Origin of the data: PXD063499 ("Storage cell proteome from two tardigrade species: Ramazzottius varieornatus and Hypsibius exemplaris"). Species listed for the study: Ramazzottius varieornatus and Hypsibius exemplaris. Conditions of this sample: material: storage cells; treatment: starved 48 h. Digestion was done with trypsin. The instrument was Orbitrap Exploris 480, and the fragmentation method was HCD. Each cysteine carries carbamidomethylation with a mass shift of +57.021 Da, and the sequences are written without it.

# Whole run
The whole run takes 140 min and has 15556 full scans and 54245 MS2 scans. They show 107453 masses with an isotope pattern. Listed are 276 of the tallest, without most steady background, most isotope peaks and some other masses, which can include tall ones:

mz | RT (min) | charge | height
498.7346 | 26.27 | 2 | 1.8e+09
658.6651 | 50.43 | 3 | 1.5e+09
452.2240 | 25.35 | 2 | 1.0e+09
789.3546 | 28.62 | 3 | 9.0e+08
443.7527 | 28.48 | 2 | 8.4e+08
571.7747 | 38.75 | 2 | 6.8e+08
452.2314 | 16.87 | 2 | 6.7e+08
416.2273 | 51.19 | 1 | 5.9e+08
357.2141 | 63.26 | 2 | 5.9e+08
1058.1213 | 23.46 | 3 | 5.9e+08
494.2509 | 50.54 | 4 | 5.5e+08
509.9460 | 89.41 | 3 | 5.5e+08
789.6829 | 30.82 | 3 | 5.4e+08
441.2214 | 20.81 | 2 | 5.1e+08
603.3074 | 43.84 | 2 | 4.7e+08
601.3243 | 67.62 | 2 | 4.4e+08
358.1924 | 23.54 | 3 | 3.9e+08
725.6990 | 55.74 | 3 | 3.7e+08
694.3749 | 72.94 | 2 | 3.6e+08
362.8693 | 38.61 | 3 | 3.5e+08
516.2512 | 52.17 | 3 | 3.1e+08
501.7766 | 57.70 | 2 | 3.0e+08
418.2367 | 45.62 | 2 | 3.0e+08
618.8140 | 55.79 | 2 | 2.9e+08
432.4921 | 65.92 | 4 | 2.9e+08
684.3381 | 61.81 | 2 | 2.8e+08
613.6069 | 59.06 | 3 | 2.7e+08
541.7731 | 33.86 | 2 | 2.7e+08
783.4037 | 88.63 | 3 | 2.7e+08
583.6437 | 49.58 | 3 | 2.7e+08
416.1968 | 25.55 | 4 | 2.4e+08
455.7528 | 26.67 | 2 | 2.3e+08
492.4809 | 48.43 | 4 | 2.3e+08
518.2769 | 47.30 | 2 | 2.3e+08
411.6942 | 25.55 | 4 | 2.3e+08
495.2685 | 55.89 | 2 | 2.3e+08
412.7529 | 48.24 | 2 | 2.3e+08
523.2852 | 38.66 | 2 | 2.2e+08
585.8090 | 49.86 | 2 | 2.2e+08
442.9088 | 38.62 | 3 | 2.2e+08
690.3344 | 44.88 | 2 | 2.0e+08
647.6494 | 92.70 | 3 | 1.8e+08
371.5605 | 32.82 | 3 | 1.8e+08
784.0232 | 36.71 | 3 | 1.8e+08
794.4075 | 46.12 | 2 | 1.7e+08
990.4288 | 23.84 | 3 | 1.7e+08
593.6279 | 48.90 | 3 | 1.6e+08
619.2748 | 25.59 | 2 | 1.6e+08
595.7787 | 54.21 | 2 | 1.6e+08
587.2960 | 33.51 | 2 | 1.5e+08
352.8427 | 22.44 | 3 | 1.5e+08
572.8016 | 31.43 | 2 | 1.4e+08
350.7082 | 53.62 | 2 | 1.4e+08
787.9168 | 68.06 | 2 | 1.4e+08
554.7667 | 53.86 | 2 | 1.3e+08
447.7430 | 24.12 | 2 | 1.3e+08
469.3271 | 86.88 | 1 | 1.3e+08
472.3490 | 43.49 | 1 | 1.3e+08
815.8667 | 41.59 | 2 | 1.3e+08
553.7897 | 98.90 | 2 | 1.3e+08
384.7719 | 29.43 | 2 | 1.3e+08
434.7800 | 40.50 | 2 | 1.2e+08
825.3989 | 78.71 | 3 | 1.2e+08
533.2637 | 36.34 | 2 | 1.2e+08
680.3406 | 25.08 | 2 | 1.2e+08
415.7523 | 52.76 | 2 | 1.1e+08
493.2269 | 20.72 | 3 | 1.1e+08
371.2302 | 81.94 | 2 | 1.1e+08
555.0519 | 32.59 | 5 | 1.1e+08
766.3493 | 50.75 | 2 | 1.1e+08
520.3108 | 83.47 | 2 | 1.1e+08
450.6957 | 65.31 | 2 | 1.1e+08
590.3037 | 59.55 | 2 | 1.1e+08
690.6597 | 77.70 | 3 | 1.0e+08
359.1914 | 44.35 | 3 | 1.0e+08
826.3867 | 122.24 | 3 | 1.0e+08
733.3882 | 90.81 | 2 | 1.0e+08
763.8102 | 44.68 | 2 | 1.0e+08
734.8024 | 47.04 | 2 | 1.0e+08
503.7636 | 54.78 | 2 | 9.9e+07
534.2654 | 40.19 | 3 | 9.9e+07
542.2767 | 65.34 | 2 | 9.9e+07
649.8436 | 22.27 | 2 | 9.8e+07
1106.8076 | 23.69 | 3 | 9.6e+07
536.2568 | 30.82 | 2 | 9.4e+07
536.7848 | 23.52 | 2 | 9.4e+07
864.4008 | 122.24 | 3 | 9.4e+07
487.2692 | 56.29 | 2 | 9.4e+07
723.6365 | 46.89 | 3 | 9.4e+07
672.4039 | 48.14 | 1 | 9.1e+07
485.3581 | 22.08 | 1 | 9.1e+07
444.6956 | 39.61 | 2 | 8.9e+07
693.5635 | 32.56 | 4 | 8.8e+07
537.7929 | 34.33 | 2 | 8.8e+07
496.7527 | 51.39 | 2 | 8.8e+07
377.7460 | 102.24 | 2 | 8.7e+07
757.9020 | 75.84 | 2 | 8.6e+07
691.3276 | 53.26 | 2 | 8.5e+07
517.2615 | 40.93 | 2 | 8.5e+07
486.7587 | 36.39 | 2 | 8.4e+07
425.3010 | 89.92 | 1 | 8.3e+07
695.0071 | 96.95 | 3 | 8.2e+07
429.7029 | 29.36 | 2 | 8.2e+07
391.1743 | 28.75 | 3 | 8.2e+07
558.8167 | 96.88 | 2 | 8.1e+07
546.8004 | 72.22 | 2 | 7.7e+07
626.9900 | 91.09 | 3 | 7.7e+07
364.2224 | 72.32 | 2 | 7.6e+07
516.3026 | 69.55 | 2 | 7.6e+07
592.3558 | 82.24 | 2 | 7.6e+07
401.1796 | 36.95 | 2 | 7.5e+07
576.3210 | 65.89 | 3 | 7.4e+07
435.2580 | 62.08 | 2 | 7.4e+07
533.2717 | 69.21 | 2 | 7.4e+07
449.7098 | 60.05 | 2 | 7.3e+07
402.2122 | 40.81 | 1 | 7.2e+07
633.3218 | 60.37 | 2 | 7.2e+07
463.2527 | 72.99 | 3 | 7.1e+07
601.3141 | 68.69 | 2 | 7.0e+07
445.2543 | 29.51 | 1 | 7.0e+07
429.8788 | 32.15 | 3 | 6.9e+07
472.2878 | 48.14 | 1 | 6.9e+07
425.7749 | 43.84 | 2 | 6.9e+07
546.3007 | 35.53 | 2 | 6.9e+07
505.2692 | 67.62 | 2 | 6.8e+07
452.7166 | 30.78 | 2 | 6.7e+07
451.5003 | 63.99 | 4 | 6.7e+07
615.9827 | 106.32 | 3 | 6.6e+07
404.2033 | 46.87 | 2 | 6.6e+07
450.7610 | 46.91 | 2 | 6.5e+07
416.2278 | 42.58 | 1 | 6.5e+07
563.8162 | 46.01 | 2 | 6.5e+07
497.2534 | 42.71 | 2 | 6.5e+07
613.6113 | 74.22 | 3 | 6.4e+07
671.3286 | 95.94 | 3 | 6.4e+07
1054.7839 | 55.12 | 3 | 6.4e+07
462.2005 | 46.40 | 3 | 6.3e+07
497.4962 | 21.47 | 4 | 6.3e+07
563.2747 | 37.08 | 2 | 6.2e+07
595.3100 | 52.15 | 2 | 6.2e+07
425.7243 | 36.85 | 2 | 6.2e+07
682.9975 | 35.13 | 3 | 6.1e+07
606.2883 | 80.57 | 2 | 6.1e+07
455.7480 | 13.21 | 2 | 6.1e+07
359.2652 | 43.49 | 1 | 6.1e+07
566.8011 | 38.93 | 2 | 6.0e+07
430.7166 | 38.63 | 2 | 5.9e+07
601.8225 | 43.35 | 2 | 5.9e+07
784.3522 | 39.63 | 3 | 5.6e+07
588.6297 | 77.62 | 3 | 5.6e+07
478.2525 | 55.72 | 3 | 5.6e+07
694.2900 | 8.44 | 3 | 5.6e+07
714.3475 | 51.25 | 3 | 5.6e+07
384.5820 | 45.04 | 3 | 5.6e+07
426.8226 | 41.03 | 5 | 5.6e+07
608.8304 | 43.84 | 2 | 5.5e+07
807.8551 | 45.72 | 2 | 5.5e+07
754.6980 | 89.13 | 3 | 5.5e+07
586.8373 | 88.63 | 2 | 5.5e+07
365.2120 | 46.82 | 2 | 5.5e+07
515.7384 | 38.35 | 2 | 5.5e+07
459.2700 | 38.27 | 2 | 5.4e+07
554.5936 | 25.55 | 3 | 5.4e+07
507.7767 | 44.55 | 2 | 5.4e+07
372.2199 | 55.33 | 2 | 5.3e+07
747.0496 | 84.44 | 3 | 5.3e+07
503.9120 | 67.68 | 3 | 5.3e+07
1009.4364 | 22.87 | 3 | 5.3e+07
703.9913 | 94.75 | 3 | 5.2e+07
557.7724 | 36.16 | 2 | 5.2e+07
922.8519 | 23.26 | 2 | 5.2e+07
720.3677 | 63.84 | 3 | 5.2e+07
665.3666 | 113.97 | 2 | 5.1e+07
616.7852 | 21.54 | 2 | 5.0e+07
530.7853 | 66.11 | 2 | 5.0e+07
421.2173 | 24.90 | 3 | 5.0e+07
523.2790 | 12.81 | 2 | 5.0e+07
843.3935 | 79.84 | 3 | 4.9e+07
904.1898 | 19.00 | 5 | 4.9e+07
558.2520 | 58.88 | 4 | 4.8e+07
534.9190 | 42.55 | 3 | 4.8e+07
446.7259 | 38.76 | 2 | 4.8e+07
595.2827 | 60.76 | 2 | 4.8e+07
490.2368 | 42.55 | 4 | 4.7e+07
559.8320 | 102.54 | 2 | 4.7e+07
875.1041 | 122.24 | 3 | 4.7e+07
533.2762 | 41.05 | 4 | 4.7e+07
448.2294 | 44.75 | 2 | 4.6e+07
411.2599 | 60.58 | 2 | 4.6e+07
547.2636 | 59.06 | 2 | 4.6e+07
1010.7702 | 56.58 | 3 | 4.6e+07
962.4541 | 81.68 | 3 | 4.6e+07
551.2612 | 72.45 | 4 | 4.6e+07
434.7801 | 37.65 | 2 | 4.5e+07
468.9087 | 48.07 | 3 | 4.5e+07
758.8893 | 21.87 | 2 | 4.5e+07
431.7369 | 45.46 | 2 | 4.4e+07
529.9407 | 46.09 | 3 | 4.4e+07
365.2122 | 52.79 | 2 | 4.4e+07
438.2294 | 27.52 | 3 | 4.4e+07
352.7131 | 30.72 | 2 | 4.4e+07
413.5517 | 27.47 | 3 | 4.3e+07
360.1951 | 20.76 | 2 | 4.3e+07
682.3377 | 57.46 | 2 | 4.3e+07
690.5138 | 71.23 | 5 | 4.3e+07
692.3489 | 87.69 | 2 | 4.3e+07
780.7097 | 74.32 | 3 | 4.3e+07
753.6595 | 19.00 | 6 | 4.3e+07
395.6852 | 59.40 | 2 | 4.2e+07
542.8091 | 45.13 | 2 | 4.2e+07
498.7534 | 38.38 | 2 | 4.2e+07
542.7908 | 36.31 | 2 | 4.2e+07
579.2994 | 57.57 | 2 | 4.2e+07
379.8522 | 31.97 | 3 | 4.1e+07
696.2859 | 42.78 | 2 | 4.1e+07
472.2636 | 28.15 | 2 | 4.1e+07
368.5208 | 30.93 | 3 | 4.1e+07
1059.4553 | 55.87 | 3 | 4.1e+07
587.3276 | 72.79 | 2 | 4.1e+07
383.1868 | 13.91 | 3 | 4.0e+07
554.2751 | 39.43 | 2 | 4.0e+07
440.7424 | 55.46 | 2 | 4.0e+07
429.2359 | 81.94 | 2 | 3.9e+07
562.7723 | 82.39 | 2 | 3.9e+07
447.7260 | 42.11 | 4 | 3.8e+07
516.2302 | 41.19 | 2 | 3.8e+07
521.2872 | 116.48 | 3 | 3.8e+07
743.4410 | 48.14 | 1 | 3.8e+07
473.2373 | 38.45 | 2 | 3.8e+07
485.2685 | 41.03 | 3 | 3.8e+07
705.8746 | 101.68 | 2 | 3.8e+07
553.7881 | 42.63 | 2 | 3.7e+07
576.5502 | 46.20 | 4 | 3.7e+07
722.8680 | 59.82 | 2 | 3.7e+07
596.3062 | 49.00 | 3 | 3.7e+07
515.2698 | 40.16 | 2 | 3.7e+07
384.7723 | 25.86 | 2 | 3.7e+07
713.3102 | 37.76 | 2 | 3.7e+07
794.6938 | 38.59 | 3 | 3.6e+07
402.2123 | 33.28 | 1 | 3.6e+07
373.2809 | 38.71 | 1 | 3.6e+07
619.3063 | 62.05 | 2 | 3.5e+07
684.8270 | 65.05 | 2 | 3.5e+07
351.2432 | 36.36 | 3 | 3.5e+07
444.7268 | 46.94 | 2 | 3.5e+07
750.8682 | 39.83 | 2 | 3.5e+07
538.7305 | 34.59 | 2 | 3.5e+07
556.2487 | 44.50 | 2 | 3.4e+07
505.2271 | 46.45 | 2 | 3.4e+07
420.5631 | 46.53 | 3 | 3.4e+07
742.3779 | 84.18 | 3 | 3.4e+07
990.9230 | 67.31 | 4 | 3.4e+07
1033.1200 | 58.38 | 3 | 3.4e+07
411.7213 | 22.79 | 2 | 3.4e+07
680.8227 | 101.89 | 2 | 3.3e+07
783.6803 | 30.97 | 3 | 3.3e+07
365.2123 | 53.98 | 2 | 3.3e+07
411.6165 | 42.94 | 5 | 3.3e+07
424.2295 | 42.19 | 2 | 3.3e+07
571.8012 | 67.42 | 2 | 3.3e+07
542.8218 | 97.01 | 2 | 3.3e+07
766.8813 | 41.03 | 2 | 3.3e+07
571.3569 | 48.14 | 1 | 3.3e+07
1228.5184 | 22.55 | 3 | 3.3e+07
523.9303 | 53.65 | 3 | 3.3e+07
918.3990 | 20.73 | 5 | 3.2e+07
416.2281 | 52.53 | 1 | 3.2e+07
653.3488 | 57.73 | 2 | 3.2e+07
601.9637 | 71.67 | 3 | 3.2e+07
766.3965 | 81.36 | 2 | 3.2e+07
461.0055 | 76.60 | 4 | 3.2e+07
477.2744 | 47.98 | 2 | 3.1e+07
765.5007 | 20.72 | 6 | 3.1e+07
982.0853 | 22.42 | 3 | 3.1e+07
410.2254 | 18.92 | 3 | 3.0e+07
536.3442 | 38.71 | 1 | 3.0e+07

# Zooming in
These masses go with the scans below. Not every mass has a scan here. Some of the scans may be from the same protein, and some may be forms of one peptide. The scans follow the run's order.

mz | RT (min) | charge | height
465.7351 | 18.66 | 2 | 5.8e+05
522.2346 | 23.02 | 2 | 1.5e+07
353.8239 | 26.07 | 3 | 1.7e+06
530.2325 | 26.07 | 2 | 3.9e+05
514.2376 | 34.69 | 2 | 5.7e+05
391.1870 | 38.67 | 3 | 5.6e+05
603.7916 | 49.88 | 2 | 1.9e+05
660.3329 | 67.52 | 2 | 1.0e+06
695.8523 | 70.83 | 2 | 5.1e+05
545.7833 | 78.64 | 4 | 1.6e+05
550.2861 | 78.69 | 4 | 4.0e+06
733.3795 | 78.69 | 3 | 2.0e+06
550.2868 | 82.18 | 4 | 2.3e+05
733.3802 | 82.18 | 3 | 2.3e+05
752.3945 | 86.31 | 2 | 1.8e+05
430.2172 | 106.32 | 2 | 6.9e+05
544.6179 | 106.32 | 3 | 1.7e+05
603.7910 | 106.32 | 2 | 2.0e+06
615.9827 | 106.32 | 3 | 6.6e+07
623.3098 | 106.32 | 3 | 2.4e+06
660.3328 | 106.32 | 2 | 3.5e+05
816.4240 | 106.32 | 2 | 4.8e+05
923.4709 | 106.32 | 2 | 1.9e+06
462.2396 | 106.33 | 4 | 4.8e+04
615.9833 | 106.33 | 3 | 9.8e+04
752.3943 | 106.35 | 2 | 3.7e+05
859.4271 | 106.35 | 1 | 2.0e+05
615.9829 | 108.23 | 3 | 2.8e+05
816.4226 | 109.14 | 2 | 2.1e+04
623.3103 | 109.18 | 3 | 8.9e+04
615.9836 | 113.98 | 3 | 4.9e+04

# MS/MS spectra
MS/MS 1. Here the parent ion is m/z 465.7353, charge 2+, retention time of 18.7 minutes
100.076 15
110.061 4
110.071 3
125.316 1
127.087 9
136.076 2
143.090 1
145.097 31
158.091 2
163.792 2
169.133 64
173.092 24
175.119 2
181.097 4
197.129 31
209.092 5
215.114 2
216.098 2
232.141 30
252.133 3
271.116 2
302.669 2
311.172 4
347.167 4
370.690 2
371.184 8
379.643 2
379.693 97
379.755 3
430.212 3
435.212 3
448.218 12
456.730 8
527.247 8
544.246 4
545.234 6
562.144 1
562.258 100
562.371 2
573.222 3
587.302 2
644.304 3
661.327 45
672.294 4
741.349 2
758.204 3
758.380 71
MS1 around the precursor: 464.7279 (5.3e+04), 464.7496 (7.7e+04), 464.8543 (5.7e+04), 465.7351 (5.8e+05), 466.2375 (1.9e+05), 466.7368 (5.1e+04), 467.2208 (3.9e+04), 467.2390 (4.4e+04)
Interpreted peaks: 562.258 [y5], 379.693 [y7^2], 758.380 [y7], 169.133 [internal PV-CO], 661.327 [y6], 145.097 [a2], 197.129 [internal PV], 232.141 [y2], 173.092 [b2], 448.218 [y4], 371.184 [y7-NH3^2], 527.247 [internal PVNTD], 456.730 [precursor-H2O^2], 545.234 [y5-NH3], 311.172 [internal PVN], 544.246 [y5-H2O], 347.167 [y3], 644.304 [y6-NH3], 252.133 [b3-H2O], 175.119 [y1], 370.690 [y7-H2O^2], 741.349 [y7-NH3], 216.098 [y4-NH3^2], 158.091 [y1-NH3], 215.114 [y2-NH3]
Top hit: ATPVNTDGR (very strong, 99%)

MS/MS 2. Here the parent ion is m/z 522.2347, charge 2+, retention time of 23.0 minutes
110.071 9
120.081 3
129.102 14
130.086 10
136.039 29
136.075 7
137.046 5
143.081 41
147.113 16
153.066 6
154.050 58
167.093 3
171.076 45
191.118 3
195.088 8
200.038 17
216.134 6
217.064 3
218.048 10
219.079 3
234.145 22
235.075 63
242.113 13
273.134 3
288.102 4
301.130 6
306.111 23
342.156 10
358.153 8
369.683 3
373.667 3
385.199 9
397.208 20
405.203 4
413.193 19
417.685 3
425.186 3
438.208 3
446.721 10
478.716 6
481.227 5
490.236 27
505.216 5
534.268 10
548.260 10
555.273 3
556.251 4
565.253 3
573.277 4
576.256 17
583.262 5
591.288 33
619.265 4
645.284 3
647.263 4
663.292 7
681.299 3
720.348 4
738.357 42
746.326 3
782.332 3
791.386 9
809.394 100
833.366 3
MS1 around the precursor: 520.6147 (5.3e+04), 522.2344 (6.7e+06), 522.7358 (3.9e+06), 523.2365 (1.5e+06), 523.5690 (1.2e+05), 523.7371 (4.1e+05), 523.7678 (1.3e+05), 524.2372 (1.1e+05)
Interpreted peaks: 809.394 [y7], 235.075 [b2], 171.076 [b2-CH4SO], 738.357 [y6], 591.288 [y5], 490.236 [precursor-CH4SO^2], 306.111 [b3], 234.145 [y2], 397.208 [y3], 413.193 [internal AFGH], 147.113 [y1], 129.102 [y1-H2O], 242.113 [b3-CH4SO], 446.721 [y8-CH4SO^2], 342.156 [internal FGH], 130.086 [y1-NH3], 534.268 [y4], 110.071 [Imm-H], 791.386 [y7-H2O], 358.153 [internal GHY], 195.088 [internal GH], 136.075 [Imm-Y], 301.130 [internal HY], 478.716 [y8^2], 216.134 [y2-H2O], 583.262 [b6-CH4SO], 505.216 [internal FGHY], 647.263 [b6], 619.265 [a6], 405.203 [y7^2], 720.348 [y6-H2O], 573.277 [y5-H2O], 288.102 [b3-H2O], 167.093 [internal GH-CO], 369.683 [y6^2], 120.081 [Imm-F], 273.134 [internal HY-CO], 217.064 [b2-H2O], 219.079 [internal M[Oxidation]A], 746.326 [b7-CH4SO]
Top hit: SM[Oxidation]AFGHYSK (very strong, 99%)

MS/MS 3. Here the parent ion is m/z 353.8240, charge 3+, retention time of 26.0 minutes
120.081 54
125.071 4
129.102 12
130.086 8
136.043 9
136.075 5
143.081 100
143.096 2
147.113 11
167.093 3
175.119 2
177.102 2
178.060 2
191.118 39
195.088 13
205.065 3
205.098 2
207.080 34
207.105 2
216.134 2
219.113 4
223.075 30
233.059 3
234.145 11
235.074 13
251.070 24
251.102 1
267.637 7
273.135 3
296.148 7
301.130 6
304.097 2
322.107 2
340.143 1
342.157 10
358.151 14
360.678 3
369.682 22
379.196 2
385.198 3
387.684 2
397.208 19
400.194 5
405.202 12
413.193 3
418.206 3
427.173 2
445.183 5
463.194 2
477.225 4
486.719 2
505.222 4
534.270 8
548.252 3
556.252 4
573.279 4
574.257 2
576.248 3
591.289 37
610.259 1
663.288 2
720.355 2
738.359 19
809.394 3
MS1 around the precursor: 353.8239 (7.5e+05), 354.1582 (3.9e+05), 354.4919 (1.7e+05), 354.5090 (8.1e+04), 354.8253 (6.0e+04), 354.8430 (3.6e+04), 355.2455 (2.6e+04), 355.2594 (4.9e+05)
Compared with scan 2, this peptide measures about 16.00 Da heavier. Shared peaks include scan 2's y2, y3, y4, y5, y6, y6^2, y7 and y7^2. Moved by the same mass, divided by the ion's charge: that scan's b2 to 251.070, b3 to 322.107, y8^2 to 486.719.
Interpreted peaks: 120.081 [Imm-F], 191.118 [internal AF-CO], 591.289 [y5], 207.080 [internal M[Dioxidation]A-CO], 223.075 [a2], 251.070 [b2], 369.682 [y6^2], 738.359 [y6], 397.208 [y3], 358.151 [internal GHY], 235.074 [internal M[Dioxidation]A], 195.088 [internal GH], 129.102 [y1-H2O], 405.202 [y7^2], 147.113 [y1], 234.145 [y2], 342.157 [internal FGH], 130.086 [y1-NH3], 534.270 [y4], 267.637 [y4^2], 296.148 [y5^2], 301.130 [internal HY], 136.075 [Imm-Y], 445.183 [internal GHYS], 505.222 [internal FGHY], 219.113 [internal AF], 573.279 [y5-H2O], 167.093 [internal GH-CO], 360.678 [y6-H2O^2], 273.135 [internal HY-CO], 233.059 [b2-H2O], 809.394 [y7], 413.193 [internal AFGH], 304.097 [b3-H2O], 486.719 [y8^2], 379.196 [y3-H2O], 322.107 [b3], 216.134 [y2-H2O], 574.257 [y5-NH3], 177.102 [internal FG-CO], 205.098 [internal FG], 251.102 [internal YS]
Top hit: SM[Dioxidation]AFGHYSK (strong, 90%)

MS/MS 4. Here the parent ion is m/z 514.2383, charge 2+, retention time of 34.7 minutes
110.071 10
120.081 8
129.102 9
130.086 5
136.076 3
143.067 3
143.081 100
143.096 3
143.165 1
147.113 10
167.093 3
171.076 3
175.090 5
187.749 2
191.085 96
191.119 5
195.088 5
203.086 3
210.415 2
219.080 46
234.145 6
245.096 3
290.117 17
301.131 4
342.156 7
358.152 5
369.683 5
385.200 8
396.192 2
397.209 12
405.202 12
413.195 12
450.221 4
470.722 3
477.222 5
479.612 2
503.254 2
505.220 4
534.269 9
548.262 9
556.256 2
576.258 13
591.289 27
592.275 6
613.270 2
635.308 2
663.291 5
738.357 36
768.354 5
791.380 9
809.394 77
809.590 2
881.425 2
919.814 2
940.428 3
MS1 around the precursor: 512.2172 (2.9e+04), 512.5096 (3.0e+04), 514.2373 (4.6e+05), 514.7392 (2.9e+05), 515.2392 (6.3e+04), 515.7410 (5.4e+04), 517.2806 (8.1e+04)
Against scan 2, this peptide measures about 15.99 Da lighter. Shared peaks include that scan's y2, y3, y4, y5, y6, y6^2, y7 and y7^2. Shifted by that mass, divided by the ion's charge: scan 2's b2 to 219.080, b3 to 290.117, y8^2 to 470.722.
Interpreted peaks: 191.085 [a2], 809.394 [y7], 219.080 [b2], 738.357 [y6], 591.289 [y5], 290.117 [b3], 397.209 [y3], 413.195 [internal AFGH], 405.202 [y7^2], 147.113 [y1], 110.071 [Imm-H], 534.269 [y4], 791.380 [y7-H2O], 129.102 [y1-H2O], 120.081 [Imm-F], 342.156 [internal FGH], 234.145 [y2], 358.152 [internal GHY], 195.088 [internal GH], 369.683 [y6^2], 130.086 [y1-NH3], 175.090 [internal MA-CO], 505.220 [internal FGHY], 301.131 [internal HY], 940.428 [y8], 167.093 [internal GH-CO], 470.722 [y8^2], 203.086 [internal MA], 136.076 [Imm-Y], 396.192 [y7-H2O^2]
Top hit: SMAFGHYSK (very strong, 99%)

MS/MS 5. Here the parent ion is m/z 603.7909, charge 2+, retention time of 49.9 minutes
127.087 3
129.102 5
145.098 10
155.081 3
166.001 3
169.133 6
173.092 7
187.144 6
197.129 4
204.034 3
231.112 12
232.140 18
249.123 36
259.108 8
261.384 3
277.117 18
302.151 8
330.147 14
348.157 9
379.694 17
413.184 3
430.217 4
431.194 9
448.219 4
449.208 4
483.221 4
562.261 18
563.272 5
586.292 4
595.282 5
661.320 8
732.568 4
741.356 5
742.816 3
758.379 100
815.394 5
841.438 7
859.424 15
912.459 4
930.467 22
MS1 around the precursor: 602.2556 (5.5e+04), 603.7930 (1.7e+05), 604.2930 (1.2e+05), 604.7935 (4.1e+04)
Compared with scan 1, the neutral mass is about 276.11 Da heavier. Recurring here: that scan's y2, y4, y5, y6, y7 and y7^2. Moved by the same mass: scan 1's b2 to 449.208 (b4 here).
Interpreted peaks: 758.379 [y7], 249.123 [a2], 930.467 [y9], 277.117 [b2], 232.140 [y2], 562.261 [y5], 379.694 [y7^2], 859.424 [y8], 330.147 [b3-H2O], 145.098 [internal AT-CO], 348.157 [b3], 431.194 [b4-H2O], 259.108 [b2-H2O], 661.320 [y6], 173.092 [internal AT], 169.133 [internal PV-CO], 595.282 [precursor-NH3^2], 741.356 [b7-H2O], 912.459 [y9-H2O], 430.217 [y8^2], 448.219 [y4], 449.208 [b4], 197.129 [internal PV], 155.081 [internal AT-H2O]
Top hit: EFATPVNTDGR (very strong, 99%)

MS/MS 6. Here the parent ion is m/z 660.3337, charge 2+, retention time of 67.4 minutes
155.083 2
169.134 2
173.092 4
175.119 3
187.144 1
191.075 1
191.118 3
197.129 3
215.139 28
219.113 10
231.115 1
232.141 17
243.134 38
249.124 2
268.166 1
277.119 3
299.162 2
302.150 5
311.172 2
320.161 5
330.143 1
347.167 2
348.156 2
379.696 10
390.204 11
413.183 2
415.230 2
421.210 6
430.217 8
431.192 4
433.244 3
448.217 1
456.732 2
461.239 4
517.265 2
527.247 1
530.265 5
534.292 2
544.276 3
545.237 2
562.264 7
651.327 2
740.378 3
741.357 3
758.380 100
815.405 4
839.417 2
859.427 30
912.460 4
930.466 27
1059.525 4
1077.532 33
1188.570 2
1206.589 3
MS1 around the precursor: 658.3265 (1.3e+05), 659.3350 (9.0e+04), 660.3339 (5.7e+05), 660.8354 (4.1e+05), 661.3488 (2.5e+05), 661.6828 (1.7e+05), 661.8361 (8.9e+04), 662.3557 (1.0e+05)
Relative to scan 5, this peptide measures about 113.09 Da heavier. Recurring here: that scan's y2, y4, y5, y7, y7^2, y8, y8^2 and y9. Moved by the same mass: scan 5's b2 to 390.204 (b3 here), b3 to 461.239 (b4 here).
Interpreted peaks: 758.380 [y7], 243.134 [b2], 1077.532 [y10], 859.427 [y8], 215.139 [a2], 930.466 [y9], 232.141 [y2], 390.204 [b3], 219.113 [internal FA], 379.696 [y7^2], 430.217 [y8^2], 562.264 [y5], 421.210 [y8-H2O^2], 530.265 [y10-H2O^2], 320.161 [internal FAT], 302.150 [internal FAT-H2O], 1059.525 [y10-H2O], 912.460 [y9-H2O], 431.192 [y4-NH3], 173.092 [internal AT], 461.239 [b4], 741.357 [y7-NH3], 197.129 [internal PV], 433.244 [a4], 191.118 [internal FA-CO], 544.276 [b5-H2O], 1206.589 [y11], 277.119 [internal EF], 175.119 [y1], 740.378 [y7-H2O], 249.124 [internal EF-CO], 456.732 [y9-H2O^2], 169.134 [internal PV-CO], 348.156 [internal EFA], 155.083 [internal AT-H2O], 347.167 [y3], 1188.570 [y11-H2O], 651.327 [precursor-H2O^2], 311.172 [internal PVN], 545.237 [y5-NH3], 527.247 [internal PVNTD], 448.217 [y4], 330.143 [y3-NH3]
Top hit: LEFATPVNTDGR (very strong, 99%)

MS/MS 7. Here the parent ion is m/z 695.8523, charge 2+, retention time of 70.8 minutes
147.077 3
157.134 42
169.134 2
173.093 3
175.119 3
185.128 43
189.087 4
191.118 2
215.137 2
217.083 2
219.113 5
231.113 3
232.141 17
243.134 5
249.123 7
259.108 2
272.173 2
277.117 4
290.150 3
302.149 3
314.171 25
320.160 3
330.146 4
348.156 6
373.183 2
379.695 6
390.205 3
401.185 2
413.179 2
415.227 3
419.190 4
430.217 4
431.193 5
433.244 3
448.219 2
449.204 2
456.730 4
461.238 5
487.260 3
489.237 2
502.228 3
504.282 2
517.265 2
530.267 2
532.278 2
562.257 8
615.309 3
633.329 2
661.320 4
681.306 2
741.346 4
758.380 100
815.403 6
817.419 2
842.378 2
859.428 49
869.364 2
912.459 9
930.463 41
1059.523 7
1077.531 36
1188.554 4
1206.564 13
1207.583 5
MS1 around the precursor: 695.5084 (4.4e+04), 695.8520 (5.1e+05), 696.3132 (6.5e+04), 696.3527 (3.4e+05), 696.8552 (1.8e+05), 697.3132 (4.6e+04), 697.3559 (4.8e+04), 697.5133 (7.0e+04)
Against scan 6, this peptide measures about 71.04 Da heavier. Shared peaks include scan 6's y5, y7, y7^2, y8, y8^2, y9, y10 and y11. Moved by the same mass: scan 6's b2 to 314.171 (b3 here), b3 to 461.238 (b4 here), b4 to 532.278 (b5 here).
Interpreted peaks: 758.380 [y7], 859.428 [y8], 185.128 [b2], 157.134 [a2], 930.463 [y9], 1077.531 [y10], 314.171 [b3], 232.141 [y2], 1206.564 [y11], 912.459 [y9-H2O], 562.257 [y5], 1059.523 [y10-H2O], 249.123 [internal EF-CO], 379.695 [y7^2], 348.156 [internal EFA], 243.134 [internal LE], 219.113 [internal FA], 431.193 [y4-NH3], 461.238 [b4], 277.117 [internal EF], 1188.554 [y11-H2O], 456.730 [y9-H2O^2], 189.087 [internal TD-CO], 330.146 [internal EFA-H2O], 661.320 [y6], 430.217 [y8^2], 741.346 [y7-NH3], 390.205 [internal LEF], 433.244 [a4], 173.093 [internal AT], 175.119 [y1], 320.160 [internal FAT], 302.149 [internal FAT-H2O], 615.309 [b6-H2O], 259.108 [internal EF-H2O], 191.118 [internal FA-CO], 217.083 [internal TD], 532.278 [b5], 215.137 [internal LE-CO], 504.282 [a5], 449.204 [internal EFAT], 448.219 [y4], 530.267 [y10-H2O^2], 633.329 [b6]
Top hit: ALEFATPVNTDGR (very strong, 99%)

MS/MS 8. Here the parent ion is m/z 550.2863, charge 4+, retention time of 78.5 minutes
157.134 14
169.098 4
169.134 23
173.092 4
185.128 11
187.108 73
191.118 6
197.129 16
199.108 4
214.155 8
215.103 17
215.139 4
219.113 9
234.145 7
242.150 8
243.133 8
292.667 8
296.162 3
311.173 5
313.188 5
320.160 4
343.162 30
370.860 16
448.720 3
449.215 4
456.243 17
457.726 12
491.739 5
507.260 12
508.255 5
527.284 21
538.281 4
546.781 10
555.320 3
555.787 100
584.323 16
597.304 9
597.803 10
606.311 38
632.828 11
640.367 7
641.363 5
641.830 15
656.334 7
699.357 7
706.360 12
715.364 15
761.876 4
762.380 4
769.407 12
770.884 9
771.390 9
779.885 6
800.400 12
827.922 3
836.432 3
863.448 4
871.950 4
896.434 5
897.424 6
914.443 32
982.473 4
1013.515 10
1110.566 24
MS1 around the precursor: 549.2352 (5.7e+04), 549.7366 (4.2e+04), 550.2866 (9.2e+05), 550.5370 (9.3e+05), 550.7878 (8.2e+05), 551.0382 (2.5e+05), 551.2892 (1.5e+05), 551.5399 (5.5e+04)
Interpreted peaks: 555.787 [y10^2], 187.108 [a2], 606.311 [y11^2], 914.443 [y8], 343.162 [b3], 1110.566 [y10], 169.134 [internal PV-CO], 527.284 [b5], 215.103 [b2], 456.243 [b4], 584.323 [y5], 197.129 [internal PV], 370.860 [y10^3], 715.364 [y13^2], 641.830 [y12^2], 157.134 [internal LA-CO], 457.726 [y8^2], 800.400 [y7], 706.360 [y13-H2O^2], 769.407 [b7], 507.260 [y9^2], 632.828 [y12-H2O^2], 185.128 [internal LA], 1013.515 [y9], 597.803 [y11-NH3^2], 546.781 [y10-H2O^2], 771.390 [y14-H2O^2 iso1], 597.304 [y11-H2O^2], 219.113 [internal FA], 770.884 [y14-H2O^2], 243.133 [internal LE], 242.150 [internal QL], 214.155 [internal QL-CO], 292.667 [y5^2], 234.145 [y2], 640.367 [b6], 699.357 [y6], 779.885 [y14^2], 191.118 [internal FA-CO], 897.424 [y8-NH3], 313.188 [internal QLA], 311.173 [internal PVN], 896.434 [y8-H2O], 173.092 [internal AT], 215.139 [internal LE-CO], 449.215 [y8-NH3^2], 871.950 [y16^2], 199.108 [internal TP], 320.160 [internal FAT], 836.432 [y15^2], 448.720 [y8-H2O^2]
Top hit: DVQLALEFATPVNTDGRHSK (very strong, 99%)

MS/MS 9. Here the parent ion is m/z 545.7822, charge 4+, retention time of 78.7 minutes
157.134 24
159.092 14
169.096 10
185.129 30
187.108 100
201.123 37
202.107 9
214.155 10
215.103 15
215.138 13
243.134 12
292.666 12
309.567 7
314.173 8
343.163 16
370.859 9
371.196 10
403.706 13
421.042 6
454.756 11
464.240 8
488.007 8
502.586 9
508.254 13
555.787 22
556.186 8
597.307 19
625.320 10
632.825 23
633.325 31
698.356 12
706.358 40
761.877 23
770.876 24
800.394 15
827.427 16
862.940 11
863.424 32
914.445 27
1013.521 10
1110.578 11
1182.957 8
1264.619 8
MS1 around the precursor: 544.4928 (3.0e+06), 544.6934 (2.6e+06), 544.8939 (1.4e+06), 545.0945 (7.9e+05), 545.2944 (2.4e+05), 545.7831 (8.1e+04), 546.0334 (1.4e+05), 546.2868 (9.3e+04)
Relative to scan 8, this peptide measures about 18.02 Da lighter. Recurring here: that scan's b3, y5^2, y7, y8, y9, y10, y10^2 and y10^3. Moved by the same mass, divided by the ion's charge: that scan's y11^2 to 597.307, y12^2 to 632.825, y13^2 to 706.358, y14^2 to 770.876, y15^2 to 827.427.
Interpreted peaks: 187.108 [a2], 706.358 [y13^2], 633.325 [y12^2 iso1], 185.129 [internal LA], 914.445 [y8], 770.876 [y14^2], 157.134 [internal LA-CO], 632.825 [y12^2], 761.877 [y14-H2O^2], 555.787 [y10^2], 597.307 [y11^2], 343.163 [b3], 827.427 [y15^2], 215.103 [b2], 800.394 [y7], 215.138 [internal LE-CO], 292.666 [y5^2], 243.134 [internal LE], 1110.578 [y10], 862.940 [y16^2], 1013.521 [y9], 371.196 [y10^3 iso1], 370.859 [y10^3], 314.173 [internal ALE], 1264.619 [y12]
Top hit: DVQLALEFAT[Dehydrated]PVNTDGRHSK (strong, 90%)

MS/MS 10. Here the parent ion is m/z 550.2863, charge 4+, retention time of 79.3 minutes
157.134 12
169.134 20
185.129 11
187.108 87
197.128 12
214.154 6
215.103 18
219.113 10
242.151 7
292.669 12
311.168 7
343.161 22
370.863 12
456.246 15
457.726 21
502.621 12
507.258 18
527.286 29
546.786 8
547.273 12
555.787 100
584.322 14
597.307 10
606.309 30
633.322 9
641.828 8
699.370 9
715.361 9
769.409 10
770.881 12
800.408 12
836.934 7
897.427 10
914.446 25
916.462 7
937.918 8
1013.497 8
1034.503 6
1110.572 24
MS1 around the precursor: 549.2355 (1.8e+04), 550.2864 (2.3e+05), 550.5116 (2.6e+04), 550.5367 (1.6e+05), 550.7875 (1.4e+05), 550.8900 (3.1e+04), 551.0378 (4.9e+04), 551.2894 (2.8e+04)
The same precursor as scan 8. The peaks in common include that scan's y9, y9^2, y10, y10^2, y10^3, y11^2, y12^2 and y13^2.
Interpreted peaks: 555.787 [y10^2], 187.108 [a2], 606.309 [y11^2], 527.286 [b5], 914.446 [y8], 1110.572 [y10], 343.161 [b3], 457.726 [y8^2], 169.134 [internal PV-CO], 215.103 [b2], 507.258 [y9^2], 456.246 [b4], 584.322 [y5], 157.134 [internal LA-CO], 197.128 [internal PV], 800.408 [y7], 292.669 [y5^2], 370.863 [y10^3], 770.881 [y14-H2O^2], 547.273 [y10-NH3^2], 185.129 [internal LA], 769.409 [b7], 219.113 [internal FA], 597.307 [y11-H2O^2], 897.427 [y8-NH3], 715.361 [y13^2], 633.322 [y12-NH3^2], 641.828 [y12^2], 1013.497 [y9], 546.786 [y10-H2O^2], 916.462 [b8], 242.151 [internal QL], 214.154 [internal QL-CO]
Top hit: DVQLALEFATPVNTDGRHSK (very strong, 99%)

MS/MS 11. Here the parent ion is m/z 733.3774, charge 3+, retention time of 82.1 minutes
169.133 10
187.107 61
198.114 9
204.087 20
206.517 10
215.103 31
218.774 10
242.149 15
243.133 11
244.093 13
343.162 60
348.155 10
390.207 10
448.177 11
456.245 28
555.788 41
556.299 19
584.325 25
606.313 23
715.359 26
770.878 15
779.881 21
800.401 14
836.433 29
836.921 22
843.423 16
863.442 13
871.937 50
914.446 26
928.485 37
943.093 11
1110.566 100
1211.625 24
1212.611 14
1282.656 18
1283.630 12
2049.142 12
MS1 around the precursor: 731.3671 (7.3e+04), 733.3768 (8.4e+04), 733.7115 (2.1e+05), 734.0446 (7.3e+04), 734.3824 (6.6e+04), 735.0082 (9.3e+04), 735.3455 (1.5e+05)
Same neutral mass as scan 8, in a different charge state, but 4 min later. Shared peaks include scan 8's y8, y10, y10^2, y11^2, y13^2, y14^2, y15^2 and y16^2.
Interpreted peaks: 1110.566 [y10], 187.107 [a2], 343.162 [b3], 871.937 [y16^2], 555.788 [y10^2], 928.485 [y17^2], 215.103 [b2], 836.433 [y15^2], 456.245 [b4], 715.359 [y13^2], 914.446 [y8], 584.325 [y5], 1211.625 [y11], 606.313 [y11^2], 779.881 [y14^2], 1282.656 [y12], 242.149 [internal QL], 770.878 [y14-H2O^2], 800.401 [y7], 863.442 [y16-NH3^2], 243.133 [internal LE], 348.155 [internal EFA]
Top hit: DVQLALEFATPVNTDGRHSK (very strong, 99%)

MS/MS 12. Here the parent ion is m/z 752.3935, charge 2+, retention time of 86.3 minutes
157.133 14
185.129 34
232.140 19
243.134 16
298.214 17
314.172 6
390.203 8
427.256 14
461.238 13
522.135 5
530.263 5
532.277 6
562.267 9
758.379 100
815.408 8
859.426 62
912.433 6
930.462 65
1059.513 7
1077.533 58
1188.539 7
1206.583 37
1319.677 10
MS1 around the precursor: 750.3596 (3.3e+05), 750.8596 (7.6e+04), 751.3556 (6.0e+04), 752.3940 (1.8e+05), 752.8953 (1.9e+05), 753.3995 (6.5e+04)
Relative to scan 7, this peptide measures about 113.08 Da heavier. Recurring here: that scan's y2, y5, y7, y8, y9, y10 and y11. Shifted by that mass: that scan's b2 to 298.214 (b3 here), b3 to 427.256 (b4 here).
Interpreted peaks: 758.379 [y7], 930.462 [y9], 859.426 [y8], 1077.533 [y10], 1206.583 [y11], 185.129 [b2], 232.140 [y2], 298.214 [b3], 243.134 [internal LE], 157.133 [a2], 427.256 [b4], 461.238 [internal ALEF], 1319.677 [y12], 562.267 [y5], 390.203 [internal LEF], 1059.513 [y10-H2O], 314.172 [internal ALE], 530.263 [y10-H2O^2]
Top hit: LALEFATPVNTDGR (very strong, 99%)

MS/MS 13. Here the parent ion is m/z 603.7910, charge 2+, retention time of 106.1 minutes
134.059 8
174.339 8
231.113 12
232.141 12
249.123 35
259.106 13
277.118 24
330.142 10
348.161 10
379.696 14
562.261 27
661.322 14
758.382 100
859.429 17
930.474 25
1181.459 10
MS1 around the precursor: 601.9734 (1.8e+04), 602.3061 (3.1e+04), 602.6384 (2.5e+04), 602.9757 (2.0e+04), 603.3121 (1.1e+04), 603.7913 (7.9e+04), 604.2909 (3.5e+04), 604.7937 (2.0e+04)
The same precursor as scan 5, but 56 min later. The peaks in common include that scan's b3, y2, y5, y6, y7, y7^2, y8 and y9.
Interpreted peaks: 758.382 [y7], 249.123 [a2], 562.261 [y5], 930.474 [y9], 277.118 [b2], 859.429 [y8], 379.696 [y7^2], 661.322 [y6], 259.106 [b2-H2O], 232.141 [y2], 330.142 [b3-H2O], 348.161 [b3]
Top hit: EFATPVNTDGR (very strong, 99%)

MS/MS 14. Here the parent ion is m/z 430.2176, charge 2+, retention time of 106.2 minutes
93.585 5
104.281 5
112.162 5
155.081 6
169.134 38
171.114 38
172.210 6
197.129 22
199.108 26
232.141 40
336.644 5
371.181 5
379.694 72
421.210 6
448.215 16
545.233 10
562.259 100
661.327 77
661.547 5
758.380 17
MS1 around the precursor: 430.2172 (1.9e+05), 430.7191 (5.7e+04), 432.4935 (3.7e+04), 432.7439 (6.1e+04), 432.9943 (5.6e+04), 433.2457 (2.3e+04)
Compared with scan 1, this peptide measures about 71.04 Da lighter. Recurring here: that scan's y2, y4, y5, y6, y7 and y7^2.
Interpreted peaks: 562.259 [y5], 661.327 [y6], 379.694 [y7^2], 232.141 [y2], 169.134 [internal PV-CO], 171.114 [a2], 199.108 [b2], 197.129 [internal PV], 758.380 [y7], 448.215 [y4], 545.233 [y5-NH3], 421.210 [precursor-H2O^2], 371.181 [y7-NH3^2]
Top hit: TPVNTDGR (very strong, 99%)

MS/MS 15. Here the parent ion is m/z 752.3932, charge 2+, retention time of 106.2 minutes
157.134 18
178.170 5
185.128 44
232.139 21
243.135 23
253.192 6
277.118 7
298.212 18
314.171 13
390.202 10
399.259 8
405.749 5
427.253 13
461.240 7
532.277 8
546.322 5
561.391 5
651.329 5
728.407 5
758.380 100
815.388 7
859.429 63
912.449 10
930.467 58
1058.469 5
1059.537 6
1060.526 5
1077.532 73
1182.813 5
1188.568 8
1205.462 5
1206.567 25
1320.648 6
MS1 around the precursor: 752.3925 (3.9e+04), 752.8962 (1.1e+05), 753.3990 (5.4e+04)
Same precursor as scan 12, but 20 min later. Recurring here: scan 12's b3, b4, y2, y7, y8, y9, y10 and y11.
Interpreted peaks: 758.380 [y7], 1077.532 [y10], 859.429 [y8], 930.467 [y9], 185.128 [b2], 1206.567 [y11], 243.135 [internal LE], 232.139 [y2], 157.134 [a2], 298.212 [b3], 314.171 [internal ALE], 427.253 [b4], 390.202 [internal LEF], 912.449 [y9-H2O], 1188.568 [y11-H2O], 399.259 [a4], 461.240 [internal ALEF], 277.118 [internal EF], 1059.537 [y10-H2O], 651.329 [y12-H2O^2], 728.407 [b7-H2O]
Top hit: LALEFATPVNTDGR (very strong, 99%)

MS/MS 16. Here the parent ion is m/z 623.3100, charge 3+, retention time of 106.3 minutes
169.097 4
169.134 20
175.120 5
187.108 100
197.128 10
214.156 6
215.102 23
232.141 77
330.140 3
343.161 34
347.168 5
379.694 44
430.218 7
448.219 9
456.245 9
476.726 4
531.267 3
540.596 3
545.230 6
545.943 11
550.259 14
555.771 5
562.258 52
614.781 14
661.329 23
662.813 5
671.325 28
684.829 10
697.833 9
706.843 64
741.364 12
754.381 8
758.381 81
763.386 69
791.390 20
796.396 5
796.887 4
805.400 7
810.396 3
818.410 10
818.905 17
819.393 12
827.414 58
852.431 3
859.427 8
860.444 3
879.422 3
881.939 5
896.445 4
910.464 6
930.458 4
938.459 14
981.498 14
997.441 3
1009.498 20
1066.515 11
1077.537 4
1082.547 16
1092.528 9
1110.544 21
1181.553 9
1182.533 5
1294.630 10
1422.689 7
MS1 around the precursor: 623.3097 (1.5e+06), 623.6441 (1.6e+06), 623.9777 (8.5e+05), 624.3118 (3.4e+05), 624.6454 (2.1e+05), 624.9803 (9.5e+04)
Against scan 11, the neutral mass is about 330.20 Da lighter. Recurring here: that scan's b2, b3 and b4. Shifted by that mass, divided by the ion's charge: scan 11's y14^2 to 614.781 (y11^2 here), y15^2 to 671.325 (y12^2 here), y16^2 to 706.843 (y13^2 here), y17^2 to 763.386 (y14^2 here).
Interpreted peaks: 187.108 [a2], 758.381 [y7], 232.141 [y2], 763.386 [y14^2], 706.843 [y13^2], 827.414 [y15^2], 562.258 [y5], 379.694 [y7^2], 343.161 [b3], 671.325 [y12^2], 215.102 [b2], 661.329 [y6], 1110.544 [b10], 1009.498 [b9], 169.134 [internal PV-CO], 791.390 [b7], 818.905 [y15-NH3^2], 1082.547 [a10], 981.498 [a9], 614.781 [y11^2], 938.459 [b8], 197.128 [internal PV], 818.410 [y15-H2O^2], 697.833 [y13-H2O^2], 1092.528 [b10-H2O], 448.219 [y4], 456.245 [b4], 859.427 [y8], 754.381 [y14-H2O^2], 430.218 [y8^2], 545.230 [y5-NH3], 910.464 [a8], 347.168 [y3], 175.120 [y1], 662.813 [y12-NH3^2], 930.458 [y9], 1077.537 [y10], 330.140 [y3-NH3]
Top hit: DVQLALEFATPVNTDGR with a sodium ion in place of a proton (+21.982 Da) (unlocalised) (strong, 90%)

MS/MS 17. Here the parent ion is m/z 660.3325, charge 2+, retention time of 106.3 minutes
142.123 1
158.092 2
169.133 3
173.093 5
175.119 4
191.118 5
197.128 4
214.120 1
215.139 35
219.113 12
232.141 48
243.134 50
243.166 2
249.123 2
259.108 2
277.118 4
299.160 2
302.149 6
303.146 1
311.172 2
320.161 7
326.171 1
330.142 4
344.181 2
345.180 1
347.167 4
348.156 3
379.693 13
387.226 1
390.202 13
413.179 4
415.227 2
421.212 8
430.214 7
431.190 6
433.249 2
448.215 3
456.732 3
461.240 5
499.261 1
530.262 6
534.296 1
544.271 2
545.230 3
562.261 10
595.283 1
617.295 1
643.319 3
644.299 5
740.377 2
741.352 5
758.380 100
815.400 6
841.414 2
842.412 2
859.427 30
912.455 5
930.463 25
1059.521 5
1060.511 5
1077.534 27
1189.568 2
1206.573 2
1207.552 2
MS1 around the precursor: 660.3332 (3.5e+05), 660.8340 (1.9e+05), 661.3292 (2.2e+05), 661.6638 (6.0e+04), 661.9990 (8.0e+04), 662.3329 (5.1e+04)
The same precursor as scan 6, but 39 min later. Shared peaks include that scan's y5, y7, y7^2, y8, y8^2, y9, y10 and y11.
Interpreted peaks: 758.380 [y7], 243.134 [b2], 232.141 [y2], 215.139 [a2], 859.427 [y8], 1077.534 [y10], 930.463 [y9], 390.202 [b3], 379.693 [y7^2], 219.113 [internal FA], 562.261 [y5], 421.212 [y8-H2O^2], 320.161 [internal FAT], 430.214 [y8^2], 302.149 [internal FAT-H2O], 431.190 [y4-NH3], 530.262 [y10-H2O^2], 1060.511 [y10-NH3], 741.352 [y7-NH3], 644.299 [y6-NH3], 1059.521 [y10-H2O], 173.093 [internal AT], 461.240 [b4], 912.455 [y9-H2O], 191.118 [internal FA-CO], 330.142 [y3-NH3], 197.128 [internal PV], 277.118 [internal EF], 175.119 [y1], 347.167 [y3], 643.319 [y6-H2O], 545.230 [y5-NH3], 456.732 [y9-H2O^2], 169.133 [internal PV-CO], 348.156 [internal EFA], 448.215 [y4], 249.123 [internal EF-CO], 544.271 [b5-H2O], 311.172 [internal PVN], 1206.573 [y11], 259.108 [internal EF-H2O], 158.092 [y1-NH3], 841.414 [y8-H2O], 595.283 [y11-NH3^2], 214.120 [internal VN]
Top hit: LEFATPVNTDGR (very strong, 99%)

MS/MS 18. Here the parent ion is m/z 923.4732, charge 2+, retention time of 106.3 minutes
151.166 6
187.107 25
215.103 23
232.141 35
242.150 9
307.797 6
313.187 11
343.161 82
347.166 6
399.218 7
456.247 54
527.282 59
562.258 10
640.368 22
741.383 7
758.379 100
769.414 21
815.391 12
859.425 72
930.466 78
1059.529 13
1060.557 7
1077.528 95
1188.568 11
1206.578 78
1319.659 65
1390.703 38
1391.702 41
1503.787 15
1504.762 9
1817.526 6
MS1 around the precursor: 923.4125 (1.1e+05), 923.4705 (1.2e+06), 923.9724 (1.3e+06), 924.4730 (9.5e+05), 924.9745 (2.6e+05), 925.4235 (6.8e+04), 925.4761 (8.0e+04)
Compared with scan 16, the neutral mass is about 21.98 Da lighter. Shared peaks include scan 16's b4, y2, y3, y5, y7, y8, y9 and y10. Shifted by that mass: that scan's b7 to 769.414.
Interpreted peaks: 758.379 [y7], 1077.528 [y10], 343.161 [b3], 930.466 [y9], 1206.578 [y11], 859.425 [y8], 1319.659 [y12], 527.282 [b5], 456.247 [b4], 1391.702 [y13 iso1], 1390.703 [y13], 232.141 [y2], 187.107 [a2], 215.103 [b2], 640.368 [b6], 769.414 [b7], 1503.787 [y14], 1059.529 [y10-H2O], 1188.568 [y11-H2O], 313.187 [internal QLA], 562.258 [y5], 242.150 [internal QL], 347.166 [y3]
Top hit: DVQLALEFATPVNTDGR (very strong, 99%)

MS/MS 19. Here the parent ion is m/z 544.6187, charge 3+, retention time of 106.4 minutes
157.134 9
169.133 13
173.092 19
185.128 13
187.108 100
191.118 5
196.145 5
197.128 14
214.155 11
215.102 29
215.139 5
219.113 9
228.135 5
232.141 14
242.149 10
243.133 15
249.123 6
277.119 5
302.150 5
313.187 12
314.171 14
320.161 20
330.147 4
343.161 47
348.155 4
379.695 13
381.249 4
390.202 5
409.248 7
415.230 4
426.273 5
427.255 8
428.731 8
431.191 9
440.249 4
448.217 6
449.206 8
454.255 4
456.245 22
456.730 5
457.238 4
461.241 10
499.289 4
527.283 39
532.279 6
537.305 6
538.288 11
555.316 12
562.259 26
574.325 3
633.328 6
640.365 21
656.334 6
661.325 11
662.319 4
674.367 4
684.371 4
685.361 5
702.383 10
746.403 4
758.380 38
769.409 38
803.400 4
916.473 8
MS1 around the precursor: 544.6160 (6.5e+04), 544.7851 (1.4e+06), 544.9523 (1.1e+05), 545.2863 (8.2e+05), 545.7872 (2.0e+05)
Relative to scan 12, the neutral mass is about 128.06 Da heavier. The peaks in common include scan 12's y2, y5 and y7. Shifted by that mass: that scan's b2 to 313.187 (b3 here), b3 to 426.273 (b4 here), b4 to 555.316 (b5 here).
Interpreted peaks: 758.380 [y7], 562.259 [y5], 320.161 [internal FAT], 232.141 [y2], 314.171 [internal ALE], 379.695 [y7^2], 555.316 [b5], 313.187 [b3], 538.288 [b5-NH3], 214.155 [a2], 661.325 [y6], 461.241 [internal ALEF], 702.383 [b6], 242.149 [b2], 431.191 [y4-NH3], 427.255 [internal LALE], 449.206 [internal EFAT], 409.248 [b4-NH3], 537.305 [b5-H2O], 448.217 [y4], 685.361 [b6-NH3], 426.273 [b4], 390.202 [internal LEF], 456.730 [y9-H2O^2], 302.150 [internal FAT-H2O], 348.155 [internal EFA], 330.147 [internal EFA-H2O], 684.371 [b6-H2O]
Top hit: QLALEFATPVNTDGR (very strong, 99%)

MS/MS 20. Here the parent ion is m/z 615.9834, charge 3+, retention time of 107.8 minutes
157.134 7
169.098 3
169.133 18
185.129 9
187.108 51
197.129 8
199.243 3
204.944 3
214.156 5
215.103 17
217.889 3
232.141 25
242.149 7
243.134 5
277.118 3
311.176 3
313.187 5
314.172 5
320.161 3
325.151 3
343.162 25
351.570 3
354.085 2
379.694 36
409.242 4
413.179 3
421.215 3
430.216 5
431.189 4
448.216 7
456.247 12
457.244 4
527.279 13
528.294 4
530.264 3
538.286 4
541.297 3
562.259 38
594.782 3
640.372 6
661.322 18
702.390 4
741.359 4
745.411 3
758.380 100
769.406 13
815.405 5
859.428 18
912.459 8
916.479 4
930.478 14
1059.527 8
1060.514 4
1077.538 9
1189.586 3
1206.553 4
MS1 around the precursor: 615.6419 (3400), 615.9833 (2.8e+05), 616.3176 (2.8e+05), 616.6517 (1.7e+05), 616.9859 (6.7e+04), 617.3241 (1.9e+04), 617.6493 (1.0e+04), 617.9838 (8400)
The same neutral mass as scan 18, at another charge, but 2 min later. The peaks in common include scan 18's b5, b6, b7, y2, y5, y7, y8 and y10.
Interpreted peaks: 758.380 [y7], 187.108 [a2], 562.259 [y5], 379.694 [y7^2], 343.162 [b3], 232.141 [y2], 661.322 [y6], 859.428 [y8], 169.133 [internal PV-CO], 215.103 [b2], 769.406 [b7], 527.279 [b5], 456.247 [b4], 185.129 [internal LA], 1077.538 [y10], 1059.527 [y10-H2O], 197.129 [internal PV], 912.459 [y9-H2O], 157.134 [internal LA-CO], 448.216 [y4], 242.149 [internal QL], 640.372 [b6], 243.134 [internal LE], 430.216 [y8^2], 314.172 [internal ALE], 313.187 [internal QLA], 214.156 [internal QL-CO], 741.359 [y7-NH3], 1060.514 [y10-NH3], 916.479 [b8], 431.189 [y4-NH3], 594.782 [y11-H2O^2], 421.215 [y8-H2O^2], 320.161 [internal FAT], 277.118 [internal EF], 325.151 [b3-H2O], 530.264 [y10-H2O^2]
Top hit: DVQLALEFATPVNTDGR (very strong, 99%)

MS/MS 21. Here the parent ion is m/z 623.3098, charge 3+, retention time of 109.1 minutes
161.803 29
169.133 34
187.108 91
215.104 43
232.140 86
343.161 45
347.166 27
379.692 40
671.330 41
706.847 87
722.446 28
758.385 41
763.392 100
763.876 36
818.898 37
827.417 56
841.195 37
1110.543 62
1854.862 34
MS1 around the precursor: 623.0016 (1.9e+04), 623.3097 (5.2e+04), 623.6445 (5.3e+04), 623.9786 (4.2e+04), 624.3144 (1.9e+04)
Interpreted peaks: 763.392 [y14^2], 187.108 [a2], 706.847 [y13^2], 232.140 [y2], 1110.543 [b10], 827.417 [y15^2], 343.161 [b3], 215.104 [b2], 671.330 [y12^2], 758.385 [y7], 379.692 [y7^2], 818.898 [y15-NH3^2], 347.166 [y3]
Top hit: DVQLALEFATPVNTDGR and a sodium ion in place of a proton (+21.982 Da), position not fixed by the fragments (weak, 40%)

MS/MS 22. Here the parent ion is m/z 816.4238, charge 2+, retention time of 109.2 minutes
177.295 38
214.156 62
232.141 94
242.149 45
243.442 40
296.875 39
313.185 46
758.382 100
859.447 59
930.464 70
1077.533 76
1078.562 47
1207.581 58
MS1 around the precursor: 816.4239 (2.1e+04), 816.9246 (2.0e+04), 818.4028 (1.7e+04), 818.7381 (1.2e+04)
Same neutral mass as scan 19, at another charge, but 3 min later. Shared peaks include scan 19's b2, b3, y2 and y7.
Interpreted peaks: 758.382 [y7], 232.141 [y2], 1077.533 [y10], 930.464 [y9], 214.156 [a2], 313.185 [b3], 242.149 [b2]
Top hit: QLALEFATPVNTDGR (strong, 90%)

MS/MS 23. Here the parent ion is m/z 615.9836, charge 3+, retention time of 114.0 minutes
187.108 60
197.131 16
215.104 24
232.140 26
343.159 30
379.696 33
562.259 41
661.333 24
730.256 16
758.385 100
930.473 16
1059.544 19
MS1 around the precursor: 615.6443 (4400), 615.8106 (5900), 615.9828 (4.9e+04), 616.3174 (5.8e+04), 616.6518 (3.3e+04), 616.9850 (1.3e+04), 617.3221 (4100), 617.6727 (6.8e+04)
Same precursor as scan 20, but 6 min later. Recurring here: that scan's b2, b3, y2, y5, y6, y7 and y7^2.
Interpreted peaks: 758.385 [y7], 187.108 [a2], 562.259 [y5], 379.696 [y7^2], 343.159 [b3], 232.140 [y2], 215.104 [b2], 661.333 [y6], 1059.544 [y10-H2O], 197.131 [internal PV], 930.473 [y9]
Top hit: DVQLALEFATPVNTDGR (strong, 90%)

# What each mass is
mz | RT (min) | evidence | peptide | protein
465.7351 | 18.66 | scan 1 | ATPVNTDGR | Vitellogenin (A0A1D1UL42)
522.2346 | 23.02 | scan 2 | SM[Oxidation]AFGHYSK | Vitellogenin (A0A1D1UL42)
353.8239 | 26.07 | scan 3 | SM[Dioxidation]AFGHYSK | Vitellogenin (A0A1D1UL42)
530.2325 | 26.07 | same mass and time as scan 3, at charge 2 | SM[Dioxidation]AFGHYSK | Vitellogenin (A0A1D1UL42)
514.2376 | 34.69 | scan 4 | SMAFGHYSK | Vitellogenin (A0A1D1UL42)
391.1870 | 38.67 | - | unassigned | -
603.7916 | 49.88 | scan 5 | EFATPVNTDGR | Vitellogenin (A0A1D1UL42)
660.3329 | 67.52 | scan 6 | LEFATPVNTDGR | Vitellogenin (A0A1D1UL42)
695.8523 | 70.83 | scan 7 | ALEFATPVNTDGR | Vitellogenin (A0A1D1UL42)
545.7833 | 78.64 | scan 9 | DVQLALEFAT[Dehydrated]PVNTDGRHSK | Vitellogenin (A0A1D1UL42)
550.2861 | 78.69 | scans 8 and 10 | DVQLALEFATPVNTDGRHSK | Vitellogenin (A0A1D1UL42)
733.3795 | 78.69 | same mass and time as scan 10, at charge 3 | DVQLALEFATPVNTDGRHSK | Vitellogenin (A0A1D1UL42)
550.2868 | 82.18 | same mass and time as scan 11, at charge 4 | DVQLALEFATPVNTDGRHSK | Vitellogenin (A0A1D1UL42)
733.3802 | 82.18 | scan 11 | DVQLALEFATPVNTDGRHSK | Vitellogenin (A0A1D1UL42)
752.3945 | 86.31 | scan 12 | LALEFATPVNTDGR | Vitellogenin (A0A1D1UL42)
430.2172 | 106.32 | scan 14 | TPVNTDGR | Vitellogenin (A0A1D1UL42)
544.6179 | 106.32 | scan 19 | QLALEFATPVNTDGR | Vitellogenin (A0A1D1UL42)
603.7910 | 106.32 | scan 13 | EFATPVNTDGR | Vitellogenin (A0A1D1UL42)
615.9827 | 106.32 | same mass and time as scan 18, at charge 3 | DVQLALEFATPVNTDGR | Vitellogenin (A0A1D1UL42)
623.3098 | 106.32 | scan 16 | DVQLALEFATPVNTDGR and a sodium ion in place of a proton (+21.982 Da), position not fixed by the fragments | Vitellogenin (A0A1D1UL42)
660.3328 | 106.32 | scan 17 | LEFATPVNTDGR | Vitellogenin (A0A1D1UL42)
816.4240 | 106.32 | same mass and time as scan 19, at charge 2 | QLALEFATPVNTDGR | Vitellogenin (A0A1D1UL42)
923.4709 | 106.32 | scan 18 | DVQLALEFATPVNTDGR | Vitellogenin (A0A1D1UL42)
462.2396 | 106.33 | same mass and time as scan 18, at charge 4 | DVQLALEFATPVNTDGR | Vitellogenin (A0A1D1UL42)
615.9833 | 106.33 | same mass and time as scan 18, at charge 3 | DVQLALEFATPVNTDGR | Vitellogenin (A0A1D1UL42)
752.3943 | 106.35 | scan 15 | LALEFATPVNTDGR | Vitellogenin (A0A1D1UL42)
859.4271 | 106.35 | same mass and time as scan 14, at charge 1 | TPVNTDGR | Vitellogenin (A0A1D1UL42)
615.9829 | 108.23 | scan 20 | DVQLALEFATPVNTDGR | Vitellogenin (A0A1D1UL42)
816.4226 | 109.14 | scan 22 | QLALEFATPVNTDGR | Vitellogenin (A0A1D1UL42)
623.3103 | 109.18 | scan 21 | DVQLALEFATPVNTDGR and a sodium ion in place of a proton (+21.982 Da), position not fixed by the fragments (only a guess) | Vitellogenin (A0A1D1UL42), if the peptide is right
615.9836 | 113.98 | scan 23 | DVQLALEFATPVNTDGR | Vitellogenin (A0A1D1UL42)

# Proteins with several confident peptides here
- Scans 1, 2, 3, 4, 5, 6, 7, 8, 9, 10, 11, 12, 13, 14, 15, 16, 17, 18, 19, 20, 22 and 23: 10 peptides of Vitellogenin (RvY_01073-1, A0A1D1UL42). These scans cover residues 761-789 of its 1785 residues. Scan 21 may belong here too.